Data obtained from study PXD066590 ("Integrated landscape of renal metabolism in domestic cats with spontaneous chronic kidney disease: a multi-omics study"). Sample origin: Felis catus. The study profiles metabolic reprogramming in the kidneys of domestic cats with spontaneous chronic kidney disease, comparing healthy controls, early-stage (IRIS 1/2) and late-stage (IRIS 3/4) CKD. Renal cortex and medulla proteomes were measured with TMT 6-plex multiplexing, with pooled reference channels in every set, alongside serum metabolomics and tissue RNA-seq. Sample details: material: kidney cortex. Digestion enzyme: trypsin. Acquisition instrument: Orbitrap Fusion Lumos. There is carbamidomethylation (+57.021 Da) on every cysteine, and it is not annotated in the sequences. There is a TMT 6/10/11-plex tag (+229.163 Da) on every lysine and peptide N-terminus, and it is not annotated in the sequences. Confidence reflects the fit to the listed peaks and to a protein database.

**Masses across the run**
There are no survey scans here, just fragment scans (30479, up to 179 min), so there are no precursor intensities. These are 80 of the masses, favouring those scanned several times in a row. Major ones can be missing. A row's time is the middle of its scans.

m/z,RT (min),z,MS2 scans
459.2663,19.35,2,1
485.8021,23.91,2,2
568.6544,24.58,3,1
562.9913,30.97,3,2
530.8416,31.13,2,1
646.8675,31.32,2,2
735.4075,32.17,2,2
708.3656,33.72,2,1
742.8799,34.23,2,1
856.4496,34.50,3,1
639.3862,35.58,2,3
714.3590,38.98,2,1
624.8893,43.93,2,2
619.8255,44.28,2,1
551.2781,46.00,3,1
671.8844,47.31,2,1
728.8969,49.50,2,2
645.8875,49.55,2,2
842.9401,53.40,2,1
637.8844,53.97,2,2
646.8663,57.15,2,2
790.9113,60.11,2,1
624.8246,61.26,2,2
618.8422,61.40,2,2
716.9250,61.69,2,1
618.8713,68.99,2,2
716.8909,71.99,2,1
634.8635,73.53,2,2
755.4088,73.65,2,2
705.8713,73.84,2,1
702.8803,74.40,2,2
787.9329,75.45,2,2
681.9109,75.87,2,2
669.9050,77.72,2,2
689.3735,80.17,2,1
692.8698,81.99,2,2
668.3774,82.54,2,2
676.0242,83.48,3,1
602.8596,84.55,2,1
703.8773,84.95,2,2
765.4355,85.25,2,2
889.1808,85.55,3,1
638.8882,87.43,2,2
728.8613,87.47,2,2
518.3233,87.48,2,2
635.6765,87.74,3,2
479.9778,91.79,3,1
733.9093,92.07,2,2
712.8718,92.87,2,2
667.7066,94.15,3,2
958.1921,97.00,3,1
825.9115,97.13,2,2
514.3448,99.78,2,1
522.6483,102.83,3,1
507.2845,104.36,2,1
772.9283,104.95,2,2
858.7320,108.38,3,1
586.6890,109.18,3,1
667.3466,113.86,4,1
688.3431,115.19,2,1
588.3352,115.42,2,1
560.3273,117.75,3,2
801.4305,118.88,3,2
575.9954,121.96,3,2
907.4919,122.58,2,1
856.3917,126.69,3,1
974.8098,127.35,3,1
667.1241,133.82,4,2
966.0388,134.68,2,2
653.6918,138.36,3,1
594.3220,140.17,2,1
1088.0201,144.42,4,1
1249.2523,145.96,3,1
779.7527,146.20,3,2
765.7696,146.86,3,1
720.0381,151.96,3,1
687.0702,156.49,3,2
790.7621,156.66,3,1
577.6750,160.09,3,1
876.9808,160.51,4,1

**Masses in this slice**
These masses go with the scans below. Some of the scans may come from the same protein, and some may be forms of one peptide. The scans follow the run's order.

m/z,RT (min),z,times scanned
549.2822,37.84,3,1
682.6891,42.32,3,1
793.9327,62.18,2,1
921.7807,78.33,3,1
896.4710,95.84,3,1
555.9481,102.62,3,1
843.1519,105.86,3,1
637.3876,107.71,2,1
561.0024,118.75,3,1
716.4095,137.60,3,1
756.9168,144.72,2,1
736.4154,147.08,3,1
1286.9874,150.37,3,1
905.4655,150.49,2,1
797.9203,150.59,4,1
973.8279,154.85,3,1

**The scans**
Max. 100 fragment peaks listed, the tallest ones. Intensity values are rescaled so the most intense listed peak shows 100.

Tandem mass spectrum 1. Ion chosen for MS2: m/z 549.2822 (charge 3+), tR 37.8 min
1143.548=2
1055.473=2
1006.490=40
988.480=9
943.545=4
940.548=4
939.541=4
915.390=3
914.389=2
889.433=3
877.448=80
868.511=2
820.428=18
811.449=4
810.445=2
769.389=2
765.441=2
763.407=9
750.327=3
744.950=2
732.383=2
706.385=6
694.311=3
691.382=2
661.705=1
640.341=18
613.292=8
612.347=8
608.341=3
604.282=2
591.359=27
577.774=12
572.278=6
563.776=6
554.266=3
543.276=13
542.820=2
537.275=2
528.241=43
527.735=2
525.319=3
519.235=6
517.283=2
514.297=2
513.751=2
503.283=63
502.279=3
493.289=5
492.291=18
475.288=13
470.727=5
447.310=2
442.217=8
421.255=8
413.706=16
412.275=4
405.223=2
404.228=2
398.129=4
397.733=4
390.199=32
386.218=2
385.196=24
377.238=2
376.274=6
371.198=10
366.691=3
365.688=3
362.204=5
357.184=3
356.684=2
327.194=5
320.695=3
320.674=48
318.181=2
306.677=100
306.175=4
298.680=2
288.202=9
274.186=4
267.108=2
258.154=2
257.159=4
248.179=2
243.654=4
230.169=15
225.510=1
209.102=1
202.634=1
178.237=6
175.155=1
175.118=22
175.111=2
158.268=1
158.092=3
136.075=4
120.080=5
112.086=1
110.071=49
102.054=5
Fragment ions:
y1	175.118
y2	274.186
y3	421.255
y4	492.291
y5	591.359
y6	706.385
y7	763.407
y8	820.428
y9	877.448
y10	1006.490
y11	1143.548
y11^2	572.278
b1	390.199
b2	503.283
b3	640.341
b3^2	320.674
b4	769.389
b4^2	385.196
b5^2	413.706
b6^2	442.217
b7^2	470.727
b8	1055.473
b8^2	528.241
b9^2	577.774
b10^2	613.292
y1-NH3	158.092
y2-NH3	257.159
y3-NH3	404.228
y10-H2O	988.480
b8-H2O^2	519.235
b10-H2O^2	604.282
a1	362.204
a2	475.288
a3	612.347
precursor-H2O^3	543.276
internal HE	267.108
internal VAF	318.181
imm(E)	102.054
imm(H)	110.071
imm(R-NH3)	112.086
imm(F)	120.080
cleaved tag	230.169
Possible peptides:
- CLHEGGGDVAFVR 99%

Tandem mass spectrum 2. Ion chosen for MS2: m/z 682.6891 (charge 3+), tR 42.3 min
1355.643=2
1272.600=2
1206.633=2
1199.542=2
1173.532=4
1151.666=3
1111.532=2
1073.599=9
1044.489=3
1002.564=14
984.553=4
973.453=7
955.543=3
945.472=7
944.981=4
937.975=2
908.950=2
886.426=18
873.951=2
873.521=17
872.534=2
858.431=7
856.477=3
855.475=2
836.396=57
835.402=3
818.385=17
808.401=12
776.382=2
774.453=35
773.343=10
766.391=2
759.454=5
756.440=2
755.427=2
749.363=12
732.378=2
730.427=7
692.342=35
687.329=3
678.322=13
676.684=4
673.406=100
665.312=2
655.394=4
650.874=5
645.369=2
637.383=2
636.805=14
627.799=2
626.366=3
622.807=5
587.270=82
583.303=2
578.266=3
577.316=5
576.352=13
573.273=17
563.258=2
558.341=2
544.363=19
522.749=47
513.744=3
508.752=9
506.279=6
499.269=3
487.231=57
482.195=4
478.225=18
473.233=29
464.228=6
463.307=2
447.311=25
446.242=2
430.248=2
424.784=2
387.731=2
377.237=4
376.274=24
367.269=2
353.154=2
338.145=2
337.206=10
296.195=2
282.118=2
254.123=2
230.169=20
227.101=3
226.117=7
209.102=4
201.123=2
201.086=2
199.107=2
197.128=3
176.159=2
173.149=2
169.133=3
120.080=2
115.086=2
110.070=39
Fragment ions: -
Possible peptides: no confident match

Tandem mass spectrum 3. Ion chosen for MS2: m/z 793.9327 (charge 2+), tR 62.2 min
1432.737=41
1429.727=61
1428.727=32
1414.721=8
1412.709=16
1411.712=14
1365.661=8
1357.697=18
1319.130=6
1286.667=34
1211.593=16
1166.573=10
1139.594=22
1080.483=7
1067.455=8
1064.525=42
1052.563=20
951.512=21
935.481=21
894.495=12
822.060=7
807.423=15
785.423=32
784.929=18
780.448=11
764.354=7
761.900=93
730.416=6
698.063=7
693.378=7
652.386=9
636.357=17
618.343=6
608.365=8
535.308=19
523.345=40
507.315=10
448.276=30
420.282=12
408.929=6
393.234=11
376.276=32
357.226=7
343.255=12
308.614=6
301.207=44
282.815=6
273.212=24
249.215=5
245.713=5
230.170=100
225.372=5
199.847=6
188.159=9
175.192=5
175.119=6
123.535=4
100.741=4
Fragment ions:
y1	376.276
y2	523.345
y3	652.386
y4	780.448
y5	894.495
y6	951.512
y7	1052.563
y8	1139.594
y9	1286.667
b1	301.207
b2	448.276
b3	535.308
b4	636.357
b5	693.378
b6	807.423
b7	935.481
b8	1064.525
b9	1211.593
b4-H2O	618.343
a1	273.212
a2	420.282
a3	507.315
a4	608.365
precursor-H2O^2	784.929
precursor-NH3^2	785.423
cleaved tag	230.170
Possible peptides:
- AFSTGNQEFK 99%

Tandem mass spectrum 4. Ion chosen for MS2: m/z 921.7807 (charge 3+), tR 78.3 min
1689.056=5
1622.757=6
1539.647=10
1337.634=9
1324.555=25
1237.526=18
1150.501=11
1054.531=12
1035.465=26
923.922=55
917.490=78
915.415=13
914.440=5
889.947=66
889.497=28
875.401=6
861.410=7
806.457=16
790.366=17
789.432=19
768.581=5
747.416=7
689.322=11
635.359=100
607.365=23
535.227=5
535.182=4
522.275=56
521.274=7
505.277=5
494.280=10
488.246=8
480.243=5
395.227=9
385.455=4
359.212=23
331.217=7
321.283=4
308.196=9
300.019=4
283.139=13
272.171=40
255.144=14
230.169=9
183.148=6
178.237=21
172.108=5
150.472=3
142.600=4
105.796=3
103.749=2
Fragment ions:
y2	272.171
y4	488.246
y6	689.322
y7	790.366
y8	861.410
y10	1035.465
y11	1150.501
y12	1237.526
y13	1324.555
y15	1539.647
y17^2	875.401
y18^2	923.922
b1	359.212
b2	522.275
b3	635.359
b5	789.432
b6	917.490
y2-NH3	255.144
y18-NH3^2	915.415
a1	331.217
a2	494.280
a3	607.365
a6	889.497
internal PGQ	283.139
internal PPL	308.196
internal PPLS	395.227
cleaved tag	230.169
Possible peptides:
- EYIPGQPPLSQSSDSSATNSSEPR 99%

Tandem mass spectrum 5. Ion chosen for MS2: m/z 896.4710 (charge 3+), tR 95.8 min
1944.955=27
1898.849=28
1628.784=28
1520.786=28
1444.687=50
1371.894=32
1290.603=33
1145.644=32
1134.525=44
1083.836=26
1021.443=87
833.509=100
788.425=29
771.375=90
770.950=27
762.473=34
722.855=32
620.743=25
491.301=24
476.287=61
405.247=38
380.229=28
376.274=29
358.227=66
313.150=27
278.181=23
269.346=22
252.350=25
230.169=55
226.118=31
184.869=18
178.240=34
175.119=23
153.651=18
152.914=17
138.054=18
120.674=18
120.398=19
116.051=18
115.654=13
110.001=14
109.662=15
Fragment ions:
y1	175.119
y10	1021.443
y11	1134.525
y13	1290.603
y15	1444.687
y15^2	722.855
y16^2	771.375
y17	1628.784
b1	358.227
b5	762.473
b6	833.509
b9	1145.644
internal PQ	226.118
internal PQS	313.150
internal PPPL	405.247
internal PPPLA	476.287
cleaved tag	230.169
Possible peptides:
- QPPPLAPQSPPGGVLGSGGSNQQMR selected as M+1 90%

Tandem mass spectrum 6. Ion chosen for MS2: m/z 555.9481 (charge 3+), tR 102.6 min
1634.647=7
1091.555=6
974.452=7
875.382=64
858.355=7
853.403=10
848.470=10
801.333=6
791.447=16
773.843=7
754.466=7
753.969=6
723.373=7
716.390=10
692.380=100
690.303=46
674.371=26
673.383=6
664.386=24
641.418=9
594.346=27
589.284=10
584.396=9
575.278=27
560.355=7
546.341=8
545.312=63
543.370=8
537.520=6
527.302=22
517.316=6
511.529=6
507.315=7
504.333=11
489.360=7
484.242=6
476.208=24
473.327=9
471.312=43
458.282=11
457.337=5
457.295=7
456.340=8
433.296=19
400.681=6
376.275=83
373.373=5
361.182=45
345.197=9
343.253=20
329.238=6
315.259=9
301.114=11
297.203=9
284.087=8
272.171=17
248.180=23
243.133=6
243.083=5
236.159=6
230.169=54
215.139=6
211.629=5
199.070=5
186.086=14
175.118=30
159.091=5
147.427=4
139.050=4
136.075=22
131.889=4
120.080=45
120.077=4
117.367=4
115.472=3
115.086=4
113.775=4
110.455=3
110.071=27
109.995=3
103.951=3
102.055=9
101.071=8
Fragment ions:
y1	175.118
y3	361.182
y4	476.208
y5	575.278
y6	690.303
y8	875.382
y9	974.452
b1	345.197
b2	458.282
b3	545.312
b4	692.380
b5	791.447
b6	848.470
b8	1091.555
y7-NH3	801.333
y7-H2O^2	400.681
y8-NH3	858.355
b3-H2O	527.302
b4-H2O	674.371
a3	517.316
a4	664.386
internal GQ	186.086
internal GQD	301.114
imm(Q)	101.071
imm(E)	102.055
imm(F)	120.080
cleaved tag	230.169
Possible peptides:
- DLSFVGQDVDGER 99%

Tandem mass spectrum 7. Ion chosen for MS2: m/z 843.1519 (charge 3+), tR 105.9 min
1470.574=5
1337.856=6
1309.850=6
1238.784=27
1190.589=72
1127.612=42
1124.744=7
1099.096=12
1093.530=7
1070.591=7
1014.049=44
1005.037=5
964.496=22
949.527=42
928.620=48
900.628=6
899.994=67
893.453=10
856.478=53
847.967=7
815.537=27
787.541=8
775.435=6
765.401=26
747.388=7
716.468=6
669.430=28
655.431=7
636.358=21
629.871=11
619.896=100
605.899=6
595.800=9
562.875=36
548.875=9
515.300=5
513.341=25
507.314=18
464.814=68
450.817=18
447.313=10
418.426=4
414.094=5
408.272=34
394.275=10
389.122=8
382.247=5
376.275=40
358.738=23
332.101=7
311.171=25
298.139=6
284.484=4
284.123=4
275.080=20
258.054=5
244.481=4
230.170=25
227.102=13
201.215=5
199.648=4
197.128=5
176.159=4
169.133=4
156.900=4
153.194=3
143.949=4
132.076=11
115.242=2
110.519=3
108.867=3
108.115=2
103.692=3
Fragment ions:
y1	376.275
y2	507.314
y3	636.358
y4	765.401
y5	893.453
y6	964.496
y7	1093.530
y8	1190.589
y8^2	595.800
b2	716.468
b2^2	358.738
b3	815.537
b3^2	408.272
b4	928.620
b4^2	464.814
b5^2	513.341
b6	1124.744
b6^2	562.875
b7	1238.784
b7^2	619.896
b8	1337.856
b8^2	669.430
y4-H2O	747.388
a3	787.541
a4	900.628
a8	1309.850
internal PV-CO	169.133
internal PV	197.128
internal PE	227.102
internal PEA	298.139
internal PVN	311.171
cleaved tag	230.170
Possible peptides:
- KEVIPVNVPEAQEEMK 99%

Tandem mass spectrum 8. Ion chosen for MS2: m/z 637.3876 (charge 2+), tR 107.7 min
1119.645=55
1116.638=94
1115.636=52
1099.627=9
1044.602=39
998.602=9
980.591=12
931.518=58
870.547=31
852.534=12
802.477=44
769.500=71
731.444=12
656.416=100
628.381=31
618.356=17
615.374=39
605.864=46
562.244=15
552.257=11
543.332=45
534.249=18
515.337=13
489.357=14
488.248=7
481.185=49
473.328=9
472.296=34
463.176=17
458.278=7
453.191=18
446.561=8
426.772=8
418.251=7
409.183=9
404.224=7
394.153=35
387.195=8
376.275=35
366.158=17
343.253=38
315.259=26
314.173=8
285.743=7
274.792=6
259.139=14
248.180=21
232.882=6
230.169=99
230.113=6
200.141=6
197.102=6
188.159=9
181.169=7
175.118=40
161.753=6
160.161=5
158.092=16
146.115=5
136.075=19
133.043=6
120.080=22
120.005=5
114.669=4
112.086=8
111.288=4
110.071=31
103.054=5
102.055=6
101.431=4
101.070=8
Fragment ions:
y1	175.118
y3	404.224
y5	618.356
y6	731.444
y7	802.477
y8	931.518
b1	343.253
b2	472.296
b3	543.332
b4	656.416
b5	769.500
b6	870.547
b7	998.602
y1-NH3	158.092
y2-NH3	259.139
y3-NH3	387.195
y4-NH3	488.248
b6-H2O	852.534
b7-H2O	980.591
a1	315.259
a3	515.337
precursor-H2O^2	628.381
internal TQ	230.113
imm(Q)	101.070
imm(E)	102.055
imm(R-NH3)	112.086
cleaved tag	230.169
Possible peptides:
- LEALITQTR 99%

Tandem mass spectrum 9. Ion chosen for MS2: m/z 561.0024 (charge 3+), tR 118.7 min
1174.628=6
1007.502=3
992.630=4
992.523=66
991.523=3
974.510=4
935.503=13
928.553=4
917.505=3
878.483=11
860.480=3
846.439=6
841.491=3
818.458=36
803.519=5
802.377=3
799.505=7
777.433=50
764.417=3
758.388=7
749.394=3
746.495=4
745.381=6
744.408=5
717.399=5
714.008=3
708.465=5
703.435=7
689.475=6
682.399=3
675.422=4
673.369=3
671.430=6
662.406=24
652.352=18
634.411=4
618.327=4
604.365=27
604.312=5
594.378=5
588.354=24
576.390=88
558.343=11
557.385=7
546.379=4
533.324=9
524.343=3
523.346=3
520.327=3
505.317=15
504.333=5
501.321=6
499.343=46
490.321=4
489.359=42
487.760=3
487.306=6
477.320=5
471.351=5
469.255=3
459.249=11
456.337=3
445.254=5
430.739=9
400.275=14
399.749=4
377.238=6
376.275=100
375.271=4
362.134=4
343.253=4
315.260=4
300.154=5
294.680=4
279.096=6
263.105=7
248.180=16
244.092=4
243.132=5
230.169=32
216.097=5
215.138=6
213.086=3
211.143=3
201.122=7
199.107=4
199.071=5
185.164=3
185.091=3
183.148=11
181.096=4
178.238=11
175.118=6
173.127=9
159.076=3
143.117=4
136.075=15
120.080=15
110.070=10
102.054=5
Fragment ions:
y1	376.275
y2	489.359
y3	576.390
y4	689.475
y5	746.495
y6	803.519
b2	400.275
b3	499.343
b4	662.406
b5	777.433
b6	878.483
b7	935.503
b8	992.523
b8-H2O	974.510
b10-H2O	1174.628
a3	471.351
a4	634.411
internal TG	159.076
internal LS-CO	173.127
internal LS	201.122
internal TGG	216.097
internal YD	279.096
imm(Y)	136.075
cleaved tag	230.169
Possible peptides:
- GIVYDTGGLSIK 99%
Probable co-eluting peptide: FVGAVDPIM[+15.9949]EK/3 at m/z 560.65, with y2 505.317, b3 533.324, b4 604.365, y3 652.352, b5 703.435, b6 818.458

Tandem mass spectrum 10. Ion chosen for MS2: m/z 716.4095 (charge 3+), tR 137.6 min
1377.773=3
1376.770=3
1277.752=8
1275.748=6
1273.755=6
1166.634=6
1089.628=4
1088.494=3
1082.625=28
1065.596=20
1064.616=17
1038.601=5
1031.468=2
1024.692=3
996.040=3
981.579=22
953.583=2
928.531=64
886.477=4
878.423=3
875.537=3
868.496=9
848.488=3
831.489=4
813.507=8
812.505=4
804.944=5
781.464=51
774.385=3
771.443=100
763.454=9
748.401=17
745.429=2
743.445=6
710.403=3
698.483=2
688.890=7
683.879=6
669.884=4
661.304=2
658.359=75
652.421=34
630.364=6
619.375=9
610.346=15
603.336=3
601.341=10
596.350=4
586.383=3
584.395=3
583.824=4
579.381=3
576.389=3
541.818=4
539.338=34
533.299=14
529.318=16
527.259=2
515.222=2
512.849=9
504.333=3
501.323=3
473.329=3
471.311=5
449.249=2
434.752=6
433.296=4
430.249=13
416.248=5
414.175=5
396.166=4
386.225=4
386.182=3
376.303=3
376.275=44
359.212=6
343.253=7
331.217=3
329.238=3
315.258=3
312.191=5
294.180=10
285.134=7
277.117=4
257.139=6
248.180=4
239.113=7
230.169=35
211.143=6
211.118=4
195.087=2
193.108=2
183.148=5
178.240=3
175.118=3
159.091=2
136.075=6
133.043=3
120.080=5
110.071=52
Fragment ions:
y1	376.275
y2	539.338
y3	652.421
y4	781.464
y5	928.531
y6	1065.596
y6^2	533.299
y7	1166.634
y7^2	583.824
y9	1376.770
y9^2	688.890
y10^2	745.429
b1	359.212
b2	430.249
b3	529.318
b4	658.359
b5	771.443
b6	868.496
b7	981.579
b8	1082.625
b9^2	610.346
b10^2	683.879
b11^2	748.401
b12^2	804.944
b13^2	886.477
y4-H2O	763.454
b8-H2O	1064.616
b9-H2O^2	601.341
a1	331.217
a3	501.323
a4	630.364
a5	743.445
a7	953.583
precursor-H2O^3	710.403
internal LP-CO	183.148
internal TH-CO	211.118
internal LP	211.143
internal TH	239.113
internal HF-CO	257.139
internal FE	277.117
internal HF	285.134
internal PLT-H2O	294.180
internal PLT	312.191
internal THF	386.182
internal HFE-H2O	396.166
internal HFE	414.175
internal PLTH	449.249
internal THFE	515.222
internal HFEL	527.259
imm(H)	110.071
imm(F)	120.080
imm(Y)	136.075
cleaved tag	230.169
y9 M+1	1377.773
Possible peptides:
- EAVELPLTHFELYK 99%

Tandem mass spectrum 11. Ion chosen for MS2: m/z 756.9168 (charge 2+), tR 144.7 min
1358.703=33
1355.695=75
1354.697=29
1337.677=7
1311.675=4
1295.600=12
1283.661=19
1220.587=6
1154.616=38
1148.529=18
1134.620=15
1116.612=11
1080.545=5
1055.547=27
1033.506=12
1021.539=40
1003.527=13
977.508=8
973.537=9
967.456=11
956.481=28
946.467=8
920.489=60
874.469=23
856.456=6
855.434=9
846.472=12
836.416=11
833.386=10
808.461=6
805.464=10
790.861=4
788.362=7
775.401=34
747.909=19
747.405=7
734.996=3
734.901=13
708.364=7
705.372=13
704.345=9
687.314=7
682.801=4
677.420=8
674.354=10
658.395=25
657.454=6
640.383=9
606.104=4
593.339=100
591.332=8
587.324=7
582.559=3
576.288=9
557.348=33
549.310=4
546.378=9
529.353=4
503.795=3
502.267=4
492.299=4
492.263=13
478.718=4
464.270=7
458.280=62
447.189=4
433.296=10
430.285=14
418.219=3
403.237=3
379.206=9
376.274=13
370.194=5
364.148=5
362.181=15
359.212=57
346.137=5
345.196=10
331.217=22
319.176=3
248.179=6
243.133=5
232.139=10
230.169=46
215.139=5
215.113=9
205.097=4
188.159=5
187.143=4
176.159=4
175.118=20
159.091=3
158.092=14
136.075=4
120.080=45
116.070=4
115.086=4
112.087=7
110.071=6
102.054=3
Fragment ions:
y1	175.118
y2	232.139
y3	379.206
y5	593.339
y6	708.364
y7	855.434
y8	956.481
y9	1055.547
y10	1154.616
b1	359.212
b2	458.280
b3	557.348
b4	658.395
b5	805.464
b6	920.489
b7	1021.539
b8	1134.620
y1-NH3	158.092
y2-NH3	215.113
y3-NH3	362.181
b4-H2O	640.383
b7-H2O	1003.527
b8-H2O	1116.612
a1	331.217
a2	430.285
a3	529.353
precursor-H2O^2	747.909
internal TI-CO	187.143
internal FG	205.097
internal TI	215.139
internal TFD-H2O	346.137
internal TFD	364.148
imm(E)	102.054
imm(R-NH3)	112.087
imm(F)	120.080
cleaved tag	230.169
Possible peptides:
- EVVTFDTIFGR 99%

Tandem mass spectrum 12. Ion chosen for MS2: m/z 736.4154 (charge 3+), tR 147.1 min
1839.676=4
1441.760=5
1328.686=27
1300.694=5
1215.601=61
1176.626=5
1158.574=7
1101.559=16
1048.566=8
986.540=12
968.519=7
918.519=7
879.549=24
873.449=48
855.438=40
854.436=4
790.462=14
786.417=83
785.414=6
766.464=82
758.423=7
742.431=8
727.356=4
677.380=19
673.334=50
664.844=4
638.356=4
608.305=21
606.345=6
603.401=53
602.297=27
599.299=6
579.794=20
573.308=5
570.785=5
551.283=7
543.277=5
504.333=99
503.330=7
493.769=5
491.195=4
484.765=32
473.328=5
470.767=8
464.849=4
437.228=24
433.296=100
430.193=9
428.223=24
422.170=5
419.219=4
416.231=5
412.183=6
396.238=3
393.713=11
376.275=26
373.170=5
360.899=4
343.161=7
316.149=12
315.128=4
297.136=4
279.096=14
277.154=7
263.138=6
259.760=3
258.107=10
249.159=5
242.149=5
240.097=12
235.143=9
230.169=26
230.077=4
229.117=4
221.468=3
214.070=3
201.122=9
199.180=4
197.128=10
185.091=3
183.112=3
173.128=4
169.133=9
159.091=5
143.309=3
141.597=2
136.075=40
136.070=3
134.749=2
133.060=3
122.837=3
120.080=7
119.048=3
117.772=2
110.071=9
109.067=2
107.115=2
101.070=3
Fragment ions:
y1	376.275
y2	433.296
y3	504.333
y4	603.401
y5	766.464
y6	879.549
b2	416.231
b4	602.297
b5	673.334
b6	786.417
b7	873.449
b8	986.540
b9	1101.559
b10	1158.574
b11	1215.601
b12	1328.686
b13	1441.760
b7-H2O	855.438
b8-H2O	968.519
a6	758.423
a12	1300.694
internal LS-CO	173.128
internal LS-H2O	183.112
internal LS	201.122
internal LD	229.117
internal DGG	230.077
internal YV-CO	235.143
internal IY-CO	249.159
internal ADA	258.107
internal YV	263.138
internal IY	277.154
internal SLD	316.149
internal LDGG	343.161
internal SLDG	373.170
imm(Y)	136.075
cleaved tag	230.169
Possible peptides:
- GEADALSLDGGLIYVAGK 99%

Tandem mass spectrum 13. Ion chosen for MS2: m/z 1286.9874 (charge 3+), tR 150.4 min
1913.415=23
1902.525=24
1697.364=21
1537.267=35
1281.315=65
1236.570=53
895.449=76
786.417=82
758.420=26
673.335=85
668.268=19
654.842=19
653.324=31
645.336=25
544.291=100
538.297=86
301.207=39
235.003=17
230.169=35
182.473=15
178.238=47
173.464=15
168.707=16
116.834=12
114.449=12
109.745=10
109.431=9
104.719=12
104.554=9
Fragment ions:
y4	538.297
y5	653.324
y7	895.449
y10	1236.570
y28^2	1537.267
b1	301.207
b3	544.291
b4	673.335
b5	786.417
a4	645.336
a5	758.420
precursor-NH3^3	1281.315
cleaved tag	230.169
Possible peptides:
- AQDEIPALSVSRPQTGLSFLGPEPEDLEDLYSR 90%

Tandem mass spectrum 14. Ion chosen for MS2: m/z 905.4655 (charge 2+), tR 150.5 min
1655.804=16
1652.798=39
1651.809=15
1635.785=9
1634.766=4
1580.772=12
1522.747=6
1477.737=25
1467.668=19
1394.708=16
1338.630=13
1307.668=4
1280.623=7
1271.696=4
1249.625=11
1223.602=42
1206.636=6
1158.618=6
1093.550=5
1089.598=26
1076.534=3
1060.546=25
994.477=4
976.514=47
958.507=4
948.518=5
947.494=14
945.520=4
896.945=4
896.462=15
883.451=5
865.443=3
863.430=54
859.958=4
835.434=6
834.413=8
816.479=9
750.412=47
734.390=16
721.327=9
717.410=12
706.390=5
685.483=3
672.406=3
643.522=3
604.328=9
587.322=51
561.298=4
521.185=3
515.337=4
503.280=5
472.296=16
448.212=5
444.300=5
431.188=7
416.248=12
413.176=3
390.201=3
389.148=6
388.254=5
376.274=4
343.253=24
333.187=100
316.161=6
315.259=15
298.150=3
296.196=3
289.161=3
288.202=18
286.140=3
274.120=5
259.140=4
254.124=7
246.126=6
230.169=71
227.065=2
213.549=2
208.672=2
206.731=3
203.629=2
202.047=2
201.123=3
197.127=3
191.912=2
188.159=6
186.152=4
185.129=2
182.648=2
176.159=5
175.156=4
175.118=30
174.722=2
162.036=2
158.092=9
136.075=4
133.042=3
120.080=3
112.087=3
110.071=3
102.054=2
Fragment ions:
y1	175.118
y3	333.187
y4	448.212
y5	561.298
y6	721.327
y7	834.413
y8	947.494
y9	1076.534
y10	1223.602
y11	1338.630
y12	1467.668
b1	343.253
b2	472.296
b3	587.322
b4	734.390
b5	863.430
b6	976.514
b7	1089.598
b8	1249.625
b10	1477.737
y1-NH3	158.092
y2-NH3	259.140
y3-NH3	316.161
y4-NH3	431.188
b6-H2O	958.507
a1	315.259
a2	444.300
a4	706.390
a5	835.434
a6	948.518
precursor-H2O^2	896.462
precursor-NH3^2	896.945
internal LC-CO	246.126
internal LC	274.120
internal LDG	286.140
internal CLD	389.148
internal FEL	390.201
internal EDFE	521.185
imm(E)	102.054
imm(R-NH3)	112.087
imm(F)	120.080
imm(C(cam))	133.042
cleaved tag	230.169
Possible peptides:
- LEDFELLCLDGTR 99%

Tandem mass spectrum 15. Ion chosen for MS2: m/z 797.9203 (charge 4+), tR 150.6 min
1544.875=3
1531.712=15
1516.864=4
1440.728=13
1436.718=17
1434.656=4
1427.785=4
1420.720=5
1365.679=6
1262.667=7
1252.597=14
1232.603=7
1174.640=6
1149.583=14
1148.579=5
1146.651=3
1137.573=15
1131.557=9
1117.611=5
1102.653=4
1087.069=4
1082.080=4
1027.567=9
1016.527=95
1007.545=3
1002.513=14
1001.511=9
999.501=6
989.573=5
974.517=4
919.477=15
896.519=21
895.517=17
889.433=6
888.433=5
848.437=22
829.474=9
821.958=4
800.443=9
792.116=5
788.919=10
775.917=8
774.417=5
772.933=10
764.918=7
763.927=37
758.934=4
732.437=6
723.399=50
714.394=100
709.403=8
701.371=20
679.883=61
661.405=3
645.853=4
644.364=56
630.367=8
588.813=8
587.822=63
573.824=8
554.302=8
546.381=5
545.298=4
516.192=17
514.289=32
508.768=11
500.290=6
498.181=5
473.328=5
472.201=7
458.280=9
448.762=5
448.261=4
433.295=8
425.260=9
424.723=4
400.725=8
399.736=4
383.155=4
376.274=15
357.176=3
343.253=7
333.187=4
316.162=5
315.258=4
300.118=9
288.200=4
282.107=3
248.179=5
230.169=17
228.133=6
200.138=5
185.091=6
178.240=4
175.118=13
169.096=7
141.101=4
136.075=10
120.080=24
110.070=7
Fragment ions:
y1	175.118
y2	288.200
y3	425.260
y4	554.302
y5	701.371
y6	848.437
y6^2	424.723
y7	919.477
y8	1016.527
y8^2	508.768
y9	1131.557
y10	1232.603
y12	1434.656
y13	1531.712
b1	343.253
b5	800.443
b5^2	400.725
b7	1027.567
b7^2	514.289
b8	1174.640
b8^2	587.822
b9^2	644.364
b10^2	679.883
b11^2	723.399
b12^2	772.933
b13^2	829.474
b18^2	1087.069
y8-NH3	999.501
b11-H2O	1427.785
b11-H2O^2	714.394
b12-H2O^2	763.927
a1	315.258
internal PA-CO	141.101
internal PA	169.096
internal PS	185.091
internal VQ-CO	200.138
internal VQ	228.133
internal PSD-H2O	282.107
internal PSD	300.118
internal PAF	316.162
internal PSDTD	516.192
imm(H)	110.070
imm(F)	120.080
cleaved tag	230.169
Possible peptides:
- LRDADVQFLASVLPSDTDPAFFEHLR 98%

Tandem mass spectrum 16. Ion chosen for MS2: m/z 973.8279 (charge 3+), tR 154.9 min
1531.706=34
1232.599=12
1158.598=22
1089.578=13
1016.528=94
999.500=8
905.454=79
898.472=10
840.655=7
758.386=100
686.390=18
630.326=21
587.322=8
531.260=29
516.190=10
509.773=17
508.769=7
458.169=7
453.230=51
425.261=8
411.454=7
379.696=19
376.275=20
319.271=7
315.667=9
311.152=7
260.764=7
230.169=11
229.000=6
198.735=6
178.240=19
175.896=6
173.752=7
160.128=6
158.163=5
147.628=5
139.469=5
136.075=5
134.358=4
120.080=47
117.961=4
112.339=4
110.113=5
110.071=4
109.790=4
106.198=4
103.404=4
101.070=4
Relative to scan 15, the neutral mass is about 269.19 Da lighter. The peaks in common include scan 15's y3, y8, y8^2, y10 and y13. Moved by the same mass: scan 15's b5 to 531.260 (b3 here), b7 to 758.386 (b5 here), b8 to 905.454 (b6 here).
Fragment ions:
y3	425.261
y8	1016.528
y8^2	508.769
y10	1232.599
y13	1531.706
b3	531.260
b4	630.326
b5	758.386
b6	905.454
b8	1089.578
y8-NH3	999.500
b9-H2O	1158.598
internal PSDTD	516.190
imm(Q)	101.070
imm(H)	110.071
imm(F)	120.080
cleaved tag	230.169
Possible peptides:
- DADVQFLASVLPSDTDPAFFEHLR 90%

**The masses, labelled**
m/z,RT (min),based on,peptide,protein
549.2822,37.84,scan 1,CLHEGGGDVAFVR,LTF
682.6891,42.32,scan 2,not assigned,-
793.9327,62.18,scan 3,AFSTGNQEFK,VNN1
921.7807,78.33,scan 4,EYIPGQPPLSQSSDSSATNSSEPR,EPRS1
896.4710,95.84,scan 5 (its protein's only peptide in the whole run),QPPPLAPQSPPGGVLGSGGSNQQMR selected as M+1,YAP1 (rests on one peptide)
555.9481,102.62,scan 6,DLSFVGQDVDGER,CTPS2
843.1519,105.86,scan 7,KEVIPVNVPEAQEEMK,EPRS1
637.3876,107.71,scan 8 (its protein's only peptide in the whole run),LEALITQTR,SRP68 (rests on one peptide)
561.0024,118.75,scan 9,GIVYDTGGLSIK,t-SNARE coiled-coil homology domain-containing protein (A0ABI7WK06)
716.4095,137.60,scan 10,EAVELPLTHFELYK,PSMC4
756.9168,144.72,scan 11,EVVTFDTIFGR,VNN1
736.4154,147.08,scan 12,GEADALSLDGGLIYVAGK,LTF
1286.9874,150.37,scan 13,AQDEIPALSVSRPQTGLSFLGPEPEDLEDLYSR,PSMC4
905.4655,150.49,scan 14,LEDFELLCLDGTR,LTF
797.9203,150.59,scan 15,LRDADVQFLASVLPSDTDPAFFEHLR,NAPRT
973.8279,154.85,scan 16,DADVQFLASVLPSDTDPAFFEHLR,NAPRT

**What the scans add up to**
- Scans 1, 12 and 14: 3 peptides of Lactotransferrin (LTF, A0ABI7ZH21). These scans cover residues 217-229, 406-423 and 585-597 of its 708 residues.
- Scans 3 and 11: 2 peptides of Pantetheinase (VNN1, A0ABI7XA64). These scans cover residues 196-206 and 326-335 of its 519 residues.
- Scans 4 and 7: 2 peptides of Glutamate--tRNA ligase (EPRS1, A0ABI7W2Q3). These scans cover residues 520-535 and 877-900 of its 1576 residues.
- Scans 10 and 13: 2 peptides of AAA+ ATPase domain-containing protein (PSMC4, A0ABI8AID0). These scans cover residues 11-43 and 179-192 of its 450 residues.
- Scans 15 and 16: 2 peptides of Nicotinate phosphoribosyltransferase (NAPRT, A0ABI7VUL0). These scans cover residues 72-97 of its 538 residues.